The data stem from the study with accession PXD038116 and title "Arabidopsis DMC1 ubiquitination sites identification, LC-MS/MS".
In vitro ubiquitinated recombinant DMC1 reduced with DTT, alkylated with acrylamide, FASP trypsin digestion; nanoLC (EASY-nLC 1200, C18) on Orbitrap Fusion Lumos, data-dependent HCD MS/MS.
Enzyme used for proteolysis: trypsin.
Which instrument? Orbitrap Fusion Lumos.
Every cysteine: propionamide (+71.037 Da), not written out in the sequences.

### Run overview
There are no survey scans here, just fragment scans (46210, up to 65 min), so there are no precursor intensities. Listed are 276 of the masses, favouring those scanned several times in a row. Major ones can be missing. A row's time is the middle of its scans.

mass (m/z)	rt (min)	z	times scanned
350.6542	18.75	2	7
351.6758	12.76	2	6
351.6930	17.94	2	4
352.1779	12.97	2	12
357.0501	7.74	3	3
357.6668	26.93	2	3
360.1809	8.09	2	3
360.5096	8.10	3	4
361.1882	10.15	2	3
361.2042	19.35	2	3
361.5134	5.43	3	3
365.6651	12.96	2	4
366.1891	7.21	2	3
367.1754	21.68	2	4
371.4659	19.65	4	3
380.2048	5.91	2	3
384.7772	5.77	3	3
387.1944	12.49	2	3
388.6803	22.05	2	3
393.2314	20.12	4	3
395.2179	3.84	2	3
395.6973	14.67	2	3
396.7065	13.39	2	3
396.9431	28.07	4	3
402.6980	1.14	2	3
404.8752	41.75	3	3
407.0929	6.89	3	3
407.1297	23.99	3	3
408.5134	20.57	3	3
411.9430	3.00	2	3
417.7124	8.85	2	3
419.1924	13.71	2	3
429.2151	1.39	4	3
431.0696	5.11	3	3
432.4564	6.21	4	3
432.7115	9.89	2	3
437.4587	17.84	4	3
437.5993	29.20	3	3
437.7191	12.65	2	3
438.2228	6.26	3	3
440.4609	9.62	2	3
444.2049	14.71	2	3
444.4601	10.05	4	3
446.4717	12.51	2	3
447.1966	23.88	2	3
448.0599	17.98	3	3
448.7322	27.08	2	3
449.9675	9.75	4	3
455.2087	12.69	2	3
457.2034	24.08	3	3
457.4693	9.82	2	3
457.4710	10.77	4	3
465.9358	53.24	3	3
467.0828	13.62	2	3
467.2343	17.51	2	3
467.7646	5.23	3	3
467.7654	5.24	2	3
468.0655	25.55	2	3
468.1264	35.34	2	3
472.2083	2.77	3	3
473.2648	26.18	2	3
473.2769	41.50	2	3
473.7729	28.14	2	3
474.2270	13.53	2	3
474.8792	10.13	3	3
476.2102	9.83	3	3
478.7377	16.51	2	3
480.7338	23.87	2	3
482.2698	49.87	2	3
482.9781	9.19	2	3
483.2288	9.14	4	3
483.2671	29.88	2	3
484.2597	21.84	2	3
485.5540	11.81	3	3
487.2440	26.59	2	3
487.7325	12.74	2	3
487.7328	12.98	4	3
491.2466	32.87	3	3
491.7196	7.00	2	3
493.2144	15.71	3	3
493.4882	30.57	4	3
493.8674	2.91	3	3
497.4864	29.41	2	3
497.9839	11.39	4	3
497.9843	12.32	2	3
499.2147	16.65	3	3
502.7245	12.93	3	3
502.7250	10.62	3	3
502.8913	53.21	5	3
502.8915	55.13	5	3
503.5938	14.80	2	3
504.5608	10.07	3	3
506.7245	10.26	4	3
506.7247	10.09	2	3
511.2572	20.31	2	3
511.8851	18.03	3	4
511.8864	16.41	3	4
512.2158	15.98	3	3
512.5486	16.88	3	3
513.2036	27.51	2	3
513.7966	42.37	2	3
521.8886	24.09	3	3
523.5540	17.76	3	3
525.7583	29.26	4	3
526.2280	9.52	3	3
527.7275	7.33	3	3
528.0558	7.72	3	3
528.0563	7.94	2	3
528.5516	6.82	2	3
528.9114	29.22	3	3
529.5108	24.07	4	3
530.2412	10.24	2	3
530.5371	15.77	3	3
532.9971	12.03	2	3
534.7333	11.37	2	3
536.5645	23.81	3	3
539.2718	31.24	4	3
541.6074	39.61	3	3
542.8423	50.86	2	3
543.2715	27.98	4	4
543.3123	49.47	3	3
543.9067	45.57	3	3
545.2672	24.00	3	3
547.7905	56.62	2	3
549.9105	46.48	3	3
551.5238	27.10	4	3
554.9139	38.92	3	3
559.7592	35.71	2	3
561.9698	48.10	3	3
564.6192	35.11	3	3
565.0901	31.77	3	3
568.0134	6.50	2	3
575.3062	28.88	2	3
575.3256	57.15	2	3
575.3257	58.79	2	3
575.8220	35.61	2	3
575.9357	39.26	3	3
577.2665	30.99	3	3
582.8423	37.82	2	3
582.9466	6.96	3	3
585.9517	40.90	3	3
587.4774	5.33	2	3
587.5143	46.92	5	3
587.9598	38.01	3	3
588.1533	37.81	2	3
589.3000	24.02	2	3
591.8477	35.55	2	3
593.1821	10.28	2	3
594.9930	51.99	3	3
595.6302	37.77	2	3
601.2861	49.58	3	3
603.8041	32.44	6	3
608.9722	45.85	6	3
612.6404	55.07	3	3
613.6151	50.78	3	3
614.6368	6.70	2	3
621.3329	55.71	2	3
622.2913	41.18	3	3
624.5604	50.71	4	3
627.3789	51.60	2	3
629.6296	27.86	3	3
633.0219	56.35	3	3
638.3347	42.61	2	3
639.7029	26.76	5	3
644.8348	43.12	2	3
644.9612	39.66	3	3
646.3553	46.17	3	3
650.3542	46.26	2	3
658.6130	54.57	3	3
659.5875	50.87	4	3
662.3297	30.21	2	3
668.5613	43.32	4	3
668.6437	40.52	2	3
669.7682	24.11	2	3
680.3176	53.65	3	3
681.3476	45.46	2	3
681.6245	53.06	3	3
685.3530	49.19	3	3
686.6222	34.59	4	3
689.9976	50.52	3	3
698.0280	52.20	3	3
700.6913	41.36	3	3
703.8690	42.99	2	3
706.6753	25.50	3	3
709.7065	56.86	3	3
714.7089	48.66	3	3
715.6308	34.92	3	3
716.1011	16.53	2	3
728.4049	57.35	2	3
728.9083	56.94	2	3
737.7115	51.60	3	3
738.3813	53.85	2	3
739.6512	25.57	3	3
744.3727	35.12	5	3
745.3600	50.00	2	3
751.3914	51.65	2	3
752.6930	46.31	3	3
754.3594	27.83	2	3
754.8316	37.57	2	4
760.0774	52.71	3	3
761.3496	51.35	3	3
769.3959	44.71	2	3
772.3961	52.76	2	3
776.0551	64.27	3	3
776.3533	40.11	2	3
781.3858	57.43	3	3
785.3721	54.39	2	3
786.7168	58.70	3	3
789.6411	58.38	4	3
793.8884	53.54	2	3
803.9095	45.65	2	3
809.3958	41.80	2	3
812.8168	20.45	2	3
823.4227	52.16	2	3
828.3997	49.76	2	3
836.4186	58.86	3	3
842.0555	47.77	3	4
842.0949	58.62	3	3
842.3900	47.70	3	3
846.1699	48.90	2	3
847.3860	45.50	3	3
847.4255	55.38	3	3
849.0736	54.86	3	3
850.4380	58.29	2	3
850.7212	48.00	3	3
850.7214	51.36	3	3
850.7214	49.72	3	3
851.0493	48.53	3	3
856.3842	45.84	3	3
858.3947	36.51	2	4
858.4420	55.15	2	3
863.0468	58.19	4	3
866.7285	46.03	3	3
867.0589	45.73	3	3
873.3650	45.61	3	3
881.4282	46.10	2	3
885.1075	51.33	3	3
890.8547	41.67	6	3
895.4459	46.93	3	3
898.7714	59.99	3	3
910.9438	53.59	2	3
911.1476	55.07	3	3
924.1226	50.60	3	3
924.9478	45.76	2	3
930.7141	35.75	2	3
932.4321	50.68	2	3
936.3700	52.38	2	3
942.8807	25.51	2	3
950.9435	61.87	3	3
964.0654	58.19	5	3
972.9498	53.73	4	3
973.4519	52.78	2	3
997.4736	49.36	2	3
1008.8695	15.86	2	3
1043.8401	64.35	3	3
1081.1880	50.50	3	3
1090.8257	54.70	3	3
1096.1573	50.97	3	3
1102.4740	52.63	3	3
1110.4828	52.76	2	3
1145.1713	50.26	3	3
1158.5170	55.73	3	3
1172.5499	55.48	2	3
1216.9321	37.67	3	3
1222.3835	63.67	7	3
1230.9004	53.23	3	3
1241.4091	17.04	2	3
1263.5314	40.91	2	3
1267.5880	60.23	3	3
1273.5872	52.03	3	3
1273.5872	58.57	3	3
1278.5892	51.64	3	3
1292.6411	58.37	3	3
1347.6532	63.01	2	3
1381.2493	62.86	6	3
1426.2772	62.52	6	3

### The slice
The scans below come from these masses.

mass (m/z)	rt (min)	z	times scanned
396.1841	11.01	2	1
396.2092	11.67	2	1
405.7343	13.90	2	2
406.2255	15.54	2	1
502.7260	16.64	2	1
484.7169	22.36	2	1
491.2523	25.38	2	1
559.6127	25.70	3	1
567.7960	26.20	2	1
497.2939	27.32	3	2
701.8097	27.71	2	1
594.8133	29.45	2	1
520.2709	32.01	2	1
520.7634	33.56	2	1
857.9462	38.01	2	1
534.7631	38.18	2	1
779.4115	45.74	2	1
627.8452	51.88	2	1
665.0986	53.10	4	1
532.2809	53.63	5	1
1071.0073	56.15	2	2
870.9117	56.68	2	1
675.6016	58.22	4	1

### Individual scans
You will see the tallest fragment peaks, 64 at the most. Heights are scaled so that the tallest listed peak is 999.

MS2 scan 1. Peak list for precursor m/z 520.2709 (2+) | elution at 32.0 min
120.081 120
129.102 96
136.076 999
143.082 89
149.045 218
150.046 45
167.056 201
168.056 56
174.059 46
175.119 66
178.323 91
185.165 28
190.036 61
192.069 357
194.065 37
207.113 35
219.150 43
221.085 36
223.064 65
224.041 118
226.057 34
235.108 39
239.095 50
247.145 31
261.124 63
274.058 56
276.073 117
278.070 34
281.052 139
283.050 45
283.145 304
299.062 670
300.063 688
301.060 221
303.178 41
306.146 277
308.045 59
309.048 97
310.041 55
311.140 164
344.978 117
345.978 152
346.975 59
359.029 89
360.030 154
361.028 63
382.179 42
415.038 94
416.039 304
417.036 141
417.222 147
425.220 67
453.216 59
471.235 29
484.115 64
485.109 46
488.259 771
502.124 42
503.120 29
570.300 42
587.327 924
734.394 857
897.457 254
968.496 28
Candidate: AAYFVANGAR, near certain
Fragment matches: 120.081 immonium F, 136.076 immonium Y, 143.082 b2, 175.119 y1, 207.113 internal-AY-CO, 219.150 internal-FV-CO, 235.108 internal-AY, 247.145 internal-FV, 283.145 internal-YF-CO, 303.178 y3, 306.146 b3, 311.140 internal-YF, 382.179 internal-AYF, 417.222 y4, 425.220 a4, 453.216 b4, 471.235 y5-NH3, 488.259 y5, 570.300 y6-NH3, 587.327 y6, 734.394 y7, 897.457 y8, 968.496 y9

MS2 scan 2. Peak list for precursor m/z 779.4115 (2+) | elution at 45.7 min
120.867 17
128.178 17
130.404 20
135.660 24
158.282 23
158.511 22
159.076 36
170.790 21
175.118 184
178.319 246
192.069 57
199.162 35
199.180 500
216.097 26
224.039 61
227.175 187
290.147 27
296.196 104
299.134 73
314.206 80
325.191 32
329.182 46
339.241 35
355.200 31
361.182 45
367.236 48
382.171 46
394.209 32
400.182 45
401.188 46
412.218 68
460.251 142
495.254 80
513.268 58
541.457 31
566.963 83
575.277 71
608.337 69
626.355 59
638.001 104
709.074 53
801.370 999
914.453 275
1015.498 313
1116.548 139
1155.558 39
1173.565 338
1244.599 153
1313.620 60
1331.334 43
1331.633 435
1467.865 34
Candidate: LISAGTTLPEDVADR, near certain
Fragment matches: 159.076 internal-SA, 175.118 y1, 199.180 a2, 216.097 internal-SAG, 227.175 b2, 290.147 y2, 296.196 b3-H2O, 314.206 b3, 329.182 internal-ISAG, 361.182 y3, 367.236 b4-H2O, 401.188 y7^2, 460.251 y4, 575.277 y5, 626.355 b7-H2O, 801.370 y7, 914.453 y8, 1015.498 y9, 1116.548 y10, 1155.558 y11-H2O, 1173.565 y11, 1244.599 y12, 1313.620 y13-H2O, 1331.633 y13

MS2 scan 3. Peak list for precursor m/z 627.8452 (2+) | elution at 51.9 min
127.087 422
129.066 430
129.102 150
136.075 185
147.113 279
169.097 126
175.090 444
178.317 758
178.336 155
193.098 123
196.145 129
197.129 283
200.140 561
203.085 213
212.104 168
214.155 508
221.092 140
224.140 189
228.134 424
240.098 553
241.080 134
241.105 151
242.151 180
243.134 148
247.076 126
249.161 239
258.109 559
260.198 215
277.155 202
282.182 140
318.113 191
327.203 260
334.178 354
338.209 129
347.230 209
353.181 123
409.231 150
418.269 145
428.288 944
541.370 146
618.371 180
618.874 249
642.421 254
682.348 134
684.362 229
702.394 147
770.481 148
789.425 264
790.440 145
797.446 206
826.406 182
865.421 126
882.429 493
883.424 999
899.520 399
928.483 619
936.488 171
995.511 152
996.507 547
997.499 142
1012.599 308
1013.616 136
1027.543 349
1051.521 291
Candidate: NLVMLFQPHR, near certain
Fragment matches: 200.140 a2, 228.134 b2, 327.203 b3, 409.231 y3, 684.362 y5, 797.446 y6, 928.483 y7, 1027.543 y8
Probable second peptide in the scan: QLLEQTLPAIK/2 at m/z 627.38, with 147.113 y1, 242.151 b2, 260.198 y2, 428.288 y4, 541.370 y5, 642.421 y6, 770.481 y7, 899.520 y8, 1012.599 y9

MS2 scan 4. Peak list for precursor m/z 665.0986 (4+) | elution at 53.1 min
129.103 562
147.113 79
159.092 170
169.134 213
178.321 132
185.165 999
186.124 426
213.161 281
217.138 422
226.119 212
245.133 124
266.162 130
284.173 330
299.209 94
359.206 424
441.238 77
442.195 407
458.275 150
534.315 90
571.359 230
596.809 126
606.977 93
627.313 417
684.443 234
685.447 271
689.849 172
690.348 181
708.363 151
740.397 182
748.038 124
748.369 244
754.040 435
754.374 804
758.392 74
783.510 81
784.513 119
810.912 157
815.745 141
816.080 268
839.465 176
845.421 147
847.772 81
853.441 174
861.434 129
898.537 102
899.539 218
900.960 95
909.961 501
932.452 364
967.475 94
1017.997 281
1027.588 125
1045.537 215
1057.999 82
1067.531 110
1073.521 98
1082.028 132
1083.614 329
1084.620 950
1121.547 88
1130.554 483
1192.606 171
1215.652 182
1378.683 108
Candidate: VLGKPQTDPTLEWFLSHCHIHK, near certain
Fragment matches: 129.103 y1-H2O, 147.113 y1, 159.092 immonium W, 185.165 a2, 186.124 internal-GK, 213.161 b2, 226.119 internal-PQ, 266.162 y2-H2O, 284.173 y2, 299.209 internal-LGK, 441.238 internal-PTLE, 442.195 internal-PQTD, 534.315 y4, 596.809 y9^2, 606.977 y14^3, 627.313 internal-PTLEW, 689.849 y10^2, 690.348 y10^2 iso1, 708.363 y5, 754.040 y18^3, 754.374 y11^2, 810.912 y12^2, 815.745 y20^3, 816.080 y20^3 iso1, 839.465 b8, 845.421 y6, 853.441 y21^3, 861.434 y13^2, 900.960 y14-H2O^2, 909.961 y14^2, 932.452 y7, 967.475 y15^2, 1017.997 y16^2, 1045.537 y8, 1073.521 y17-NH3^2, 1082.028 y17^2, 1121.547 y18-H2O^2, 1130.554 y18^2, 1192.606 y9, 1378.683 y10
Probable second peptide in the scan: IMGGADVILVPSR/2 at m/z 664.38, with 245.133 b2, 359.206 y3, 458.275 y4, 571.359 y5, 684.443 y6, 783.510 y7, 898.537 y8, 1083.614 y11

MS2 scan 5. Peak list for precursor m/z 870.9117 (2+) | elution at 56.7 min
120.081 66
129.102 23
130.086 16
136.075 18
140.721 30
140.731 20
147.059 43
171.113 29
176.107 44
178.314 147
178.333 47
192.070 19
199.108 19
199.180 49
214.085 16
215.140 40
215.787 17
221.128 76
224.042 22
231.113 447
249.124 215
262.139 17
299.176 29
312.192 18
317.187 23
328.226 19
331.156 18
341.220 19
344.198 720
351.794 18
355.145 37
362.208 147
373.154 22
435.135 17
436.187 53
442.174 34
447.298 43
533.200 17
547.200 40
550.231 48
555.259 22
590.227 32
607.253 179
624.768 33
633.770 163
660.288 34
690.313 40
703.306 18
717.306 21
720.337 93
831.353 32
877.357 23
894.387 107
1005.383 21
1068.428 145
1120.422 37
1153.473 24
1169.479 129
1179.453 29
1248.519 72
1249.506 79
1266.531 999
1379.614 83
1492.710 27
Candidate: FTLLPTCCLGNCDK, near certain
Fragment matches: 120.081 immonium F, 129.102 y1-H2O, 130.086 y1-NH3, 171.113 internal-LG, 199.108 internal-PT, 215.140 internal-TL, 221.128 a2, 231.113 b2-H2O, 249.124 b2, 262.139 y2, 312.192 internal-LPT, 328.226 internal-TLL, 344.198 b3-H2O, 355.145 internal-PTC-H2O, 362.208 b3, 373.154 internal-PTC, 436.187 y3, 533.200 y4-NH3, 547.200 internal-PTCC, 550.231 y4, 590.227 y5-NH3, 607.253 y5, 624.768 y10-H2O^2, 633.770 y10^2, 660.288 internal-PTCCL, 690.313 y11^2, 703.306 y6-NH3, 717.306 internal-PTCCLG, 720.337 y6, 877.357 y7-NH3, 894.387 y7, 1068.428 y8, 1169.479 y9, 1248.519 y10-H2O, 1249.506 y10-NH3, 1266.531 y10, 1379.614 y11, 1492.710 y12

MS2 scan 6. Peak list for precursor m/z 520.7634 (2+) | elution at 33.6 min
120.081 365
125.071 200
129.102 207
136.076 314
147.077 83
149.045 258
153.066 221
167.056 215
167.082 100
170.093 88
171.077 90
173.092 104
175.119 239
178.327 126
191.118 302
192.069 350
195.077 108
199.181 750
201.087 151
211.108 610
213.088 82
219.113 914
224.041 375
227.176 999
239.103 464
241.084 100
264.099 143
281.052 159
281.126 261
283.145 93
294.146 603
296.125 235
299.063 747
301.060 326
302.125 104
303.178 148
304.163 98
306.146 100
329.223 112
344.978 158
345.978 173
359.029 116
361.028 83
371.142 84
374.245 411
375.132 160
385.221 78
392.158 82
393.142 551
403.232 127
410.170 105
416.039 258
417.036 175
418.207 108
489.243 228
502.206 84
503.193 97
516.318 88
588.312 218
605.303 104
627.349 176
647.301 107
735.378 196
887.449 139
Relative to scan 1, this peptide measures about 0.99 Da heavier. Shared peaks include that scan's b3, y1 and y3. Moved by the same mass: that scan's y4 to 418.207, y5 to 489.243, y6 to 588.312, y7 to 735.378.
Candidate: AAYFVAN(+0.98)GAR, very likely
Fragment matches: 120.081 immonium F, 125.071 b2-H2O, 136.076 immonium Y, 175.119 y1, 303.178 y3, 306.146 b3, 418.207 y4, 489.243 y5, 588.312 y6, 735.378 y7

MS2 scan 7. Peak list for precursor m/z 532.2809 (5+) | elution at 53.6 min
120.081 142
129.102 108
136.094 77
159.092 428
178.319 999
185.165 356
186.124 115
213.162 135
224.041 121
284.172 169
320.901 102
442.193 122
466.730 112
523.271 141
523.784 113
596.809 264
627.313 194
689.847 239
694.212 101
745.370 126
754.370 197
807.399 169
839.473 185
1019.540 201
Same neutral mass as scan 4, at another charge. Shared peaks include that scan's b2, b8, y2, y9^2, y10^2 and y11^2.
Candidate: VLGKPQTDPTLEWFLSHCHIHK, very likely
Fragment matches: 120.081 immonium F, 129.102 y1-H2O, 159.092 immonium W, 185.165 a2, 186.124 internal-GK, 213.162 b2, 284.172 y2, 442.193 internal-PQTD, 466.730 y7^2, 523.271 y8^2, 596.809 y9^2, 627.313 internal-PTLEW, 689.847 y10^2, 745.370 y11-H2O^2, 754.370 y11^2, 839.473 b8, 1019.540 b10-H2O

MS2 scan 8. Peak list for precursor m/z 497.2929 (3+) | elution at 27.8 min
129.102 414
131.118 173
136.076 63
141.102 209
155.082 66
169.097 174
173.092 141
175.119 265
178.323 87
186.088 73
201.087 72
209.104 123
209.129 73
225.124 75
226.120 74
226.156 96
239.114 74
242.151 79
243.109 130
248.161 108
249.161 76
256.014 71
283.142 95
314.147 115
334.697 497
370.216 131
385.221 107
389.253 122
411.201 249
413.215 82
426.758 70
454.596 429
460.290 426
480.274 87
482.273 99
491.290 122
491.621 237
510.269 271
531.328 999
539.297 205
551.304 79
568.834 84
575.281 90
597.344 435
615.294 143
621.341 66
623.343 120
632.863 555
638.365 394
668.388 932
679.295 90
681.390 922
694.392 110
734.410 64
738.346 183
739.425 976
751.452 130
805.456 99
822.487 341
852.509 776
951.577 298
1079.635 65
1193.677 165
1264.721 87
Candidate: KPAGGQVLAHAATIR, likely
Fragment matches: 155.082 internal-AT-H2O, 169.097 b4-NH3^2, 173.092 internal-AT, 175.119 y1, 186.088 internal-GQ, 209.104 internal-AH, 209.129 b2-NH3, 226.120 internal-PAG, 226.156 b2, 243.109 internal-GGQ, 283.142 internal-PAGG, 314.147 internal-AGGQ, 334.697 y6^2, 370.216 y7^2, 389.253 y3, 411.201 internal-PAGGQ, 426.758 y8^2, 454.596 y14^3, 460.290 y4, 480.274 b10^2, 491.290 precursor-H2O^3, 491.621 precursor-NH3^3, 510.269 internal-PAGGQV, 531.328 y5, 539.297 b6, 568.834 y11^2, 597.344 y12^2, 621.341 b7-NH3, 632.863 y13^2, 638.365 b7, 668.388 y6, 681.390 y14^2, 739.425 y7, 751.452 b8, 805.456 b9-NH3, 822.487 b9, 852.509 y8, 951.577 y9, 1079.635 y10, 1193.677 y12, 1264.721 y13

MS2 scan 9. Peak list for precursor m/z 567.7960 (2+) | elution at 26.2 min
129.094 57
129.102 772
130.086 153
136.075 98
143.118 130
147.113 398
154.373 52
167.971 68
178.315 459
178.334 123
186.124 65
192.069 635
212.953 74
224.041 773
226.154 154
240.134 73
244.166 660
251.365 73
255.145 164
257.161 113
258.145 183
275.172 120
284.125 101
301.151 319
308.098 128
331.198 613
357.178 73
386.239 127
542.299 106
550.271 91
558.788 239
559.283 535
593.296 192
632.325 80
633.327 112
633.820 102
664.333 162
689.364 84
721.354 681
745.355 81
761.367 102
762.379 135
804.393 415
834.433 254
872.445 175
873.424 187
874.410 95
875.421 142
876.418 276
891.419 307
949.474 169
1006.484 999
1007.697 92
Candidate: KGDIGAFDSPK, near certain
Fragment matches: 129.102 y1-H2O, 130.086 y1-NH3, 147.113 y1, 186.124 b2, 226.154 y2-H2O, 244.166 y2, 284.125 b3-NH3, 301.151 b3, 331.198 y3, 357.178 internal-DIGA, 542.299 b6, 558.788 precursor-H2O^2, 559.283 precursor-NH3^2, 593.296 y5, 664.333 y6, 689.364 b7, 721.354 y7, 804.393 b8, 834.433 y8, 873.424 b9-H2O, 874.410 b9-NH3, 891.419 b9, 949.474 y9, 1006.484 y10

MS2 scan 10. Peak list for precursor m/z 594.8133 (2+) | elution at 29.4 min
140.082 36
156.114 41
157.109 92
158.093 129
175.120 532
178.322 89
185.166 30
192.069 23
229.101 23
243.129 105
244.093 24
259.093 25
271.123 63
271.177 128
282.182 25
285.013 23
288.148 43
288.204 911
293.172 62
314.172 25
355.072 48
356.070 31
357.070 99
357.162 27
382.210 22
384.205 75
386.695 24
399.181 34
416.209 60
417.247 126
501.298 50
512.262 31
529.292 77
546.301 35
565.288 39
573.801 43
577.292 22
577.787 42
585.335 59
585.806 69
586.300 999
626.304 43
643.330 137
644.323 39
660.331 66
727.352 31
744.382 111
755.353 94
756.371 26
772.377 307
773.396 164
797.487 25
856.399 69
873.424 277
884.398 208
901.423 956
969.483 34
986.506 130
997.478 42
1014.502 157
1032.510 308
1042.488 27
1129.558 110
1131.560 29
Candidate: RMQLNEELR, near certain
Fragment matches: 157.109 y1-H2O, 158.093 y1-NH3, 175.120 y1, 244.093 internal-NE, 259.093 internal-EE, 271.123 b2-NH3, 271.177 y2-NH3, 288.148 b2, 288.204 y2, 386.695 b6^2, 399.181 b3-NH3, 416.209 b3, 417.247 y3, 501.298 a4, 512.262 b4-NH3, 529.292 b4, 585.806 precursor-H2O^2, 586.300 precursor-NH3^2, 626.304 b5-NH3, 643.330 b5, 660.331 y5, 744.382 a6, 755.353 b6-NH3, 772.377 b6, 873.424 a7, 884.398 b7-NH3, 901.423 b7, 986.506 a8, 997.478 b8-NH3, 1014.502 b8, 1032.510 y8

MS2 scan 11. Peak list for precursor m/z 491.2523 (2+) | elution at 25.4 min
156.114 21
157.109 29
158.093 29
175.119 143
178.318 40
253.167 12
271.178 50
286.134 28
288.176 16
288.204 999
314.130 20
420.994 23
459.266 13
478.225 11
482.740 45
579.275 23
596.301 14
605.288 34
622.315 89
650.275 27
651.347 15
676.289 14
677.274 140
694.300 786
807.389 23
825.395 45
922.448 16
Candidate: RCFTDIR, near certain
Fragment matches: 157.109 y1-H2O, 158.093 y1-NH3, 175.119 y1, 271.178 y2-NH3, 288.204 y2, 314.130 b2-NH3, 478.225 b3, 482.740 precursor-NH3^2, 579.275 b4, 651.347 y5, 676.289 b5-H2O, 677.274 b5-NH3, 694.300 b5, 807.389 b6, 825.395 y6

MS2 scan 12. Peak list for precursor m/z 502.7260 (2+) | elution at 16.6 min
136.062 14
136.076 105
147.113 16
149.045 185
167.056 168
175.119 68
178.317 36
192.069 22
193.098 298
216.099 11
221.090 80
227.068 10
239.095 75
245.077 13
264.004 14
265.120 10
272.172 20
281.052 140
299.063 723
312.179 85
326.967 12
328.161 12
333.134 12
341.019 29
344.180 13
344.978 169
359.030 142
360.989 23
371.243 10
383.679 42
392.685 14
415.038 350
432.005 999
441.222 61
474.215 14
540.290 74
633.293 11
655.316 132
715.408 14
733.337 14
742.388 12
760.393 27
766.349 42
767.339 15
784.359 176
Candidate: GYQ(+0.98)DVEHR, near certain
Fragment matches: 136.076 immonium Y, 175.119 y1, 193.098 a2, 221.090 b2, 312.179 y2, 328.161 y5^2, 383.679 y6-H2O^2, 392.685 y6^2, 441.222 y3, 474.215 y7^2, 540.290 y4, 655.316 y5, 766.349 y6-H2O, 767.339 y6-NH3, 784.359 y6

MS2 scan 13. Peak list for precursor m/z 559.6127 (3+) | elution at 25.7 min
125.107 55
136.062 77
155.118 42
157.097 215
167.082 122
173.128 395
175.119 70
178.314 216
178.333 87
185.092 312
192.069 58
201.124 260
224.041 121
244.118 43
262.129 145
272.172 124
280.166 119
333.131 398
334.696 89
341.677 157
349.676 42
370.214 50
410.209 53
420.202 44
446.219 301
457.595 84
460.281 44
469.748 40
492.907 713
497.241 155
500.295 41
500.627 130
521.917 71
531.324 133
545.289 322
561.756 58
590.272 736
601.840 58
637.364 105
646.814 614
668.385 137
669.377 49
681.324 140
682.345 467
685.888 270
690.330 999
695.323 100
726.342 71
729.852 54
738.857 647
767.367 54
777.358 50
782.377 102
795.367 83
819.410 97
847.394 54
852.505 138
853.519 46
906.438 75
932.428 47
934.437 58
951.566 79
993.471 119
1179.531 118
Candidate: LSPSLGESSHHVCPR, near certain
Fragment matches: 157.097 internal-SP-CO, 167.082 internal-SP-H2O, 173.128 a2, 175.119 y1, 185.092 internal-SP, 201.124 b2, 272.172 y2, 280.166 b3-H2O, 341.677 y5^2, 410.209 y6^2, 446.219 y3, 492.907 y13^3, 497.241 y8^2, 521.917 y14^3, 545.289 y4, 561.756 y9^2, 590.272 y10^2, 646.814 y11^2, 681.324 y12-H2O^2, 682.345 y5, 690.330 y12^2, 729.852 y13-H2O^2, 738.857 y13^2, 782.377 y14^2, 819.410 y6, 906.438 y7, 993.471 y8, 1179.531 y10

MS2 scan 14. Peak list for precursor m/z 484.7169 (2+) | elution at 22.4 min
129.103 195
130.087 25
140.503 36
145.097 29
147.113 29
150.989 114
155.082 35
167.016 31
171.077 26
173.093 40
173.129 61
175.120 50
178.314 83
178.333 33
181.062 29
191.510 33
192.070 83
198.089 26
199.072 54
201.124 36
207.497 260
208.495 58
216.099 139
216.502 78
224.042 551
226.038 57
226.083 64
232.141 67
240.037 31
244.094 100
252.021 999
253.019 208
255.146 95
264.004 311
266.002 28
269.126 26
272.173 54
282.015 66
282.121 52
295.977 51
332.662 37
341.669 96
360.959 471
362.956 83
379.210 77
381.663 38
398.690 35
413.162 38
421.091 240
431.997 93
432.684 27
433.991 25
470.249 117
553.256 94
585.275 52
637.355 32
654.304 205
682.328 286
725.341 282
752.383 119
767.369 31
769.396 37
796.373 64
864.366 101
Candidate: NEATCFGR, near certain
Fragment matches: 175.120 y1, 216.099 a2, 226.083 b2-H2O, 232.141 y2, 244.094 b2, 379.210 y3, 553.256 y4, 654.304 y5, 725.341 y6

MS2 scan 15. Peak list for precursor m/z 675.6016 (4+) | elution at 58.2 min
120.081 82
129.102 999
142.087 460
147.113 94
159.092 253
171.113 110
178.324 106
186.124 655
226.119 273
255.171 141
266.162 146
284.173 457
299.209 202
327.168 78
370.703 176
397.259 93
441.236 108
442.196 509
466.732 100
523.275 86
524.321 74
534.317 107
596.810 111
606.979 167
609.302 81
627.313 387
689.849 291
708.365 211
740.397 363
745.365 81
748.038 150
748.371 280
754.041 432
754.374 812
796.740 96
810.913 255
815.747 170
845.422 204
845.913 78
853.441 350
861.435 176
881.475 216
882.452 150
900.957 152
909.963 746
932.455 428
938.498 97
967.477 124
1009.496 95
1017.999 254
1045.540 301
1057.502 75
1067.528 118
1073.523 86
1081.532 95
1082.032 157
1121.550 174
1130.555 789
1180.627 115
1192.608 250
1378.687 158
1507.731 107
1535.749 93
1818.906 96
Relative to scan 7, this peptide measures about 42.01 Da heavier. The peaks in common include that scan's y2, y7^2, y8^2, y9^2, y10^2 and y11^2. Moved by the same mass: scan 7's b2 to 255.171, b8 to 881.475.
Candidate: (+42.01)-VLGKPQTDPTLEWFLSHCHIHK, near certain
Fragment matches: 120.081 immonium F, 129.102 y1-H2O, 142.087 b1, 147.113 y1, 159.092 immonium W, 171.113 internal-LG, 186.124 internal-GK, 226.119 internal-PQ, 255.171 b2, 266.162 y2-H2O, 284.173 y2, 299.209 internal-LGK, 327.168 internal-PQT, 397.259 y3, 441.236 b8^2, 442.196 internal-PQTD, 466.732 y7^2, 523.275 y8^2, 534.317 y4, 596.810 y9^2, 606.979 y14^3, 627.313 internal-PTLEW, 689.849 y10^2, 708.365 y5, 745.365 y11-H2O^2, 754.041 y18^3, 754.374 y11^2, 796.740 y19^3, 810.913 y12^2, 815.747 y20^3, 845.422 y6, 853.441 y21^3, 861.435 y13^2, 881.475 b8, 900.957 y14-H2O^2, 909.963 y14^2, 932.455 y7, 967.477 y15^2, 1009.496 y16-NH3^2, 1017.999 y16^2, 1045.540 y8, 1073.523 y17-NH3^2, 1082.032 y17^2, 1121.550 y18-H2O^2, 1130.555 y18^2, 1192.608 y9, 1378.687 y10, 1507.731 y11, 1818.906 y14

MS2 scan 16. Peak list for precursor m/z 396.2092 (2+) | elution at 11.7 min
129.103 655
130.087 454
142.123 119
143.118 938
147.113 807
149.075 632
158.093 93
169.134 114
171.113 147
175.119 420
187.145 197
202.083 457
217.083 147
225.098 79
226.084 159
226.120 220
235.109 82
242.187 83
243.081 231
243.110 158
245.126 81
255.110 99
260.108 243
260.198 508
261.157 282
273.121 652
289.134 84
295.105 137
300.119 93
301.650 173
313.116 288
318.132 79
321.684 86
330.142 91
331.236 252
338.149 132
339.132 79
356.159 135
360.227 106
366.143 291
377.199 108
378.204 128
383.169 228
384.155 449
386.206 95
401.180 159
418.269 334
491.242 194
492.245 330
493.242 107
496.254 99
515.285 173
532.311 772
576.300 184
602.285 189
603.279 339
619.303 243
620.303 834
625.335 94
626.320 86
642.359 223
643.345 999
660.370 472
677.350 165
Candidate: MQNSALK, near certain
Fragment matches: 129.103 y1-H2O, 130.087 y1-NH3, 147.113 y1, 242.187 y2-H2O, 243.081 b2-NH3, 255.110 internal-NSA-H2O, 260.108 b2, 260.198 y2, 273.121 internal-NSA, 321.684 y6-H2O^2, 330.142 internal-QNS, 331.236 y3, 386.206 internal-NSAL, 401.180 internal-QNSA, 418.269 y4, 515.285 y5-NH3, 532.311 y5, 642.359 y6-H2O, 643.345 y6-NH3, 660.370 y6

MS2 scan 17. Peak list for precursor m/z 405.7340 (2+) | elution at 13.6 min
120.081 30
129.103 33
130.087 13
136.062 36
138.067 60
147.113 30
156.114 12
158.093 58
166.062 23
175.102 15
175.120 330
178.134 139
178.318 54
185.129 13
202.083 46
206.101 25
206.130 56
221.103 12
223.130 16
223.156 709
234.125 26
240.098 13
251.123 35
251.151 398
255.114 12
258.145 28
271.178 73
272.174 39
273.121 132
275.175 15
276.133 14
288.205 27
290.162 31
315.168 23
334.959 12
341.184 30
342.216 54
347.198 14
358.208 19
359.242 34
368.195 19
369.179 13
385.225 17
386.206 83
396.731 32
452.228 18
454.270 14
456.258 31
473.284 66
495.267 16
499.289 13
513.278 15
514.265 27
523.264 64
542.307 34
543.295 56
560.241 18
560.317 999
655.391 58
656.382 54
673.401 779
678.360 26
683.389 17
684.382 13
Candidate: HLSNALR, likely; else HISNAIR, long shot
Fragment matches, assuming the first: 158.093 y1-NH3, 175.120 y1, 185.129 internal-AL, 202.083 internal-SN, 223.156 a2, 251.151 b2, 271.178 y2-NH3, 273.121 internal-SNA, 288.205 y2, 315.168 internal-LSN, 342.216 y3-NH3, 359.242 y3, 386.206 internal-LSNA, 396.731 precursor-H2O^2, 452.228 b4, 456.258 y4-NH3, 473.284 y4, 495.267 a5, 523.264 b5, 542.307 y5-H2O, 543.295 y5-NH3, 560.317 y5, 655.391 y6-H2O, 656.382 y6-NH3, 673.401 y6

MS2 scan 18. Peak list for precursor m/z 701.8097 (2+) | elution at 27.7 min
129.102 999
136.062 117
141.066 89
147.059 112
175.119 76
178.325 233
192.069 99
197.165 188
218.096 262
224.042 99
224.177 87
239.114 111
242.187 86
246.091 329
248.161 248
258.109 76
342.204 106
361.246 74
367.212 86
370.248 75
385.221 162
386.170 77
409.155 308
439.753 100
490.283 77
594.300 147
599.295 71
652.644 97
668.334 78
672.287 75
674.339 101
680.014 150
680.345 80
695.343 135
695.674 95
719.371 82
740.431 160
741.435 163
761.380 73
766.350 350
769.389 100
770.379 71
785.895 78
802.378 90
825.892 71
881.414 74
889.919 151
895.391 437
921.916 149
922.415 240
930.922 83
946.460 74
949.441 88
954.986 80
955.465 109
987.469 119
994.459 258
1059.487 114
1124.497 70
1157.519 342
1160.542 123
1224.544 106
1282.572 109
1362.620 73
Candidate: CAYVEGDGQYAR, near certain
Fragment matches: 147.059 a1, 175.119 y1, 218.096 a2, 246.091 b2, 409.155 b3, 594.300 y5, 766.350 y7, 895.391 y8, 994.459 y9, 1157.519 y10

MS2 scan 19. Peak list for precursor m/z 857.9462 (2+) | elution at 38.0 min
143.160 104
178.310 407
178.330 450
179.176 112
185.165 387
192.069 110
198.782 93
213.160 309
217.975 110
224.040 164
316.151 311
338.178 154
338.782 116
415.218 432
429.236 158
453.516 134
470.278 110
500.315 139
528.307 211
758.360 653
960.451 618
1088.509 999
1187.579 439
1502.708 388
Candidate: LVSDLVQTTPHGEYR, near certain
Fragment matches: 185.165 a2, 213.160 b2, 316.151 internal-SDL, 338.178 y2, 415.218 b4, 528.307 b5, 758.360 y6, 960.451 y8, 1088.509 y9, 1187.579 y10, 1502.708 y13

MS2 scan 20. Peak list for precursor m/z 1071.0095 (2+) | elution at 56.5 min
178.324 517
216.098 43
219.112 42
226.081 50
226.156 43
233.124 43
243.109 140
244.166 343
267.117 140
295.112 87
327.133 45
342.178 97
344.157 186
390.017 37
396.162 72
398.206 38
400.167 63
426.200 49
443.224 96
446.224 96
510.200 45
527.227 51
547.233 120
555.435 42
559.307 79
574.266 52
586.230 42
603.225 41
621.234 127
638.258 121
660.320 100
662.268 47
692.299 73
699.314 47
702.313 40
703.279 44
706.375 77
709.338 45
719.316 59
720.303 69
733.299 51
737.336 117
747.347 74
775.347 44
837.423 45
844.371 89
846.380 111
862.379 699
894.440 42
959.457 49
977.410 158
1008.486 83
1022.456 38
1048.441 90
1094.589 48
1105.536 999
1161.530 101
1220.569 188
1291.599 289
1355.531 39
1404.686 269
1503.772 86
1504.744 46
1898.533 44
Candidate: YMTNQVIADPGGGMFISDPK, near certain
Fragment matches: 216.098 internal-TN, 226.156 y2-H2O, 243.109 internal-NQ, 244.166 y2, 267.117 a2, 295.112 b2, 327.133 internal-DPGG, 342.178 internal-NQV, 344.157 internal-TNQ, 396.162 b3, 400.167 internal-PGGGM, 443.224 internal-TNQV, 446.224 y4, 510.200 b4, 547.233 internal-PGGGMF, 559.307 y5, 621.234 b5-NH3, 638.258 b5, 706.375 y6, 709.338 a6, 719.316 b6-H2O, 720.303 b6-NH3, 737.336 b6, 837.423 y7, 894.440 y8, 1008.486 y10, 1105.536 y11, 1220.569 y12, 1291.599 y13, 1404.686 y14, 1503.772 y15

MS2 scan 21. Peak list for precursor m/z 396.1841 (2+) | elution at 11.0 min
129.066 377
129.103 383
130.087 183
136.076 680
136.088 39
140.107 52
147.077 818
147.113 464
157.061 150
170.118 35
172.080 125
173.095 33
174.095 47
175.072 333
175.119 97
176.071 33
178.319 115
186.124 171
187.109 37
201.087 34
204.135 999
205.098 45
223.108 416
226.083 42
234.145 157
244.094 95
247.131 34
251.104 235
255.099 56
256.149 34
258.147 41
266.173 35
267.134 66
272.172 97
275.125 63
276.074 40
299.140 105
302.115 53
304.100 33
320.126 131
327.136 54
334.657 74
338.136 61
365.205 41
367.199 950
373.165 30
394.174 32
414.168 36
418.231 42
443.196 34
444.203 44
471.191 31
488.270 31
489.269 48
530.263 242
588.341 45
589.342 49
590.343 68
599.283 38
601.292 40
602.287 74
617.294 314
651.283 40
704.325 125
Candidate: SSSYYGK, near certain
Fragment matches: 129.103 y1-H2O, 130.087 y1-NH3, 136.076 immonium Y, 147.077 a2, 147.113 y1, 157.061 b2-H2O, 175.072 b2, 186.124 y2-H2O, 187.109 y2-NH3, 204.135 y2, 223.108 internal-SY-CO, 244.094 b3-H2O, 251.104 internal-SY, 299.140 internal-YY-CO, 320.126 internal-SSY-H2O, 327.136 internal-YY, 338.136 internal-SSY, 367.199 y3, 414.168 internal-SYY, 471.191 internal-SYYG, 530.263 y4, 599.283 y5-H2O, 617.294 y5, 704.325 y6

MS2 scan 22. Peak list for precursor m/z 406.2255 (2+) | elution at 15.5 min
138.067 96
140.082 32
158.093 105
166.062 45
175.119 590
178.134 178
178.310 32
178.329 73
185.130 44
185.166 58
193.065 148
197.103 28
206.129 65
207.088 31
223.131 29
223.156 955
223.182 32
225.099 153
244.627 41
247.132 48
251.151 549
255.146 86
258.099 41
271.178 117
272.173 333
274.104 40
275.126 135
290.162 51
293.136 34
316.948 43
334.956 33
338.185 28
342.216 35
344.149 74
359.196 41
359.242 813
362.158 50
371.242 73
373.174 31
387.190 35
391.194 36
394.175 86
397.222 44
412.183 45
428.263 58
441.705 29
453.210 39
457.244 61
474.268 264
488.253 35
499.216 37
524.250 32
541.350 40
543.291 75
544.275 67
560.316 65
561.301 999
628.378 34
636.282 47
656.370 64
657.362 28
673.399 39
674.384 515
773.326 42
Candidate: HLSN(+0.98)ALR, near certain
Fragment matches: 158.093 y1-NH3, 175.119 y1, 185.130 internal-AL, 223.156 a2, 251.151 b2, 271.178 y2-NH3, 274.104 internal-SN(+0.98)A, 338.185 b3, 342.216 y3-NH3, 359.242 y3, 387.190 internal-LSN(+0.98)A, 397.222 precursor-H2O^2, 453.210 b4, 457.244 y4-NH3, 474.268 y4, 524.250 b5, 543.291 y5-H2O, 544.275 y5-NH3, 561.301 y5, 656.370 y6-H2O, 657.362 y6-NH3, 674.384 y6

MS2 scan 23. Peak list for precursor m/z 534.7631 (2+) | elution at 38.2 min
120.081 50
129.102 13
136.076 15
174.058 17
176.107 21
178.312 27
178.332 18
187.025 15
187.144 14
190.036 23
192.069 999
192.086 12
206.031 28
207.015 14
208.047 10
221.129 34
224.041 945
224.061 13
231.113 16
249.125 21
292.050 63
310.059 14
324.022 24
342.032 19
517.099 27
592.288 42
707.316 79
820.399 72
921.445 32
Candidate: FTIDCSGVR, very likely
Fragment matches: 120.081 immonium F, 221.129 a2, 231.113 b2-H2O, 249.125 b2, 592.288 y5, 707.316 y6, 820.399 y7, 921.445 y8

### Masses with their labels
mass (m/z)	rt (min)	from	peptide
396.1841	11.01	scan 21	SSSYYGK
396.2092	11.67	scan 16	MQNSALK
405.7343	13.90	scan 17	HLSNALR (I or L uncertain)
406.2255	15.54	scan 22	HLSN(+0.98)ALR
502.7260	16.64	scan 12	GYQ(+0.98)DVEHR
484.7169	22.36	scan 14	NEATCFGR
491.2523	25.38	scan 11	RCFTDIR
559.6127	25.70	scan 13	LSPSLGESSHHVCPR
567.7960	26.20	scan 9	KGDIGAFDSPK
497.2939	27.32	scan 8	KPAGGQVLAHAATIR (uncertain)
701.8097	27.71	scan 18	CAYVEGDGQYAR
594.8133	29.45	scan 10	RMQLNEELR
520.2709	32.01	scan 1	AAYFVANGAR
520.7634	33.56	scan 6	AAYFVAN(+0.98)GAR
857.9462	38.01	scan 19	LVSDLVQTTPHGEYR
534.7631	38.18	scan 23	FTIDCSGVR
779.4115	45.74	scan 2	LISAGTTLPEDVADR
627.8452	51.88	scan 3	NLVMLFQPHR
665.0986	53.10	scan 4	VLGKPQTDPTLEWFLSHCHIHK
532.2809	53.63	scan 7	VLGKPQTDPTLEWFLSHCHIHK
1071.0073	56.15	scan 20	YMTNQVIADPGGGMFISDPK
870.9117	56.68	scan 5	FTLLPTCCLGNCDK
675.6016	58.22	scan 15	(+42.01)-VLGKPQTDPTLEWFLSHCHIHK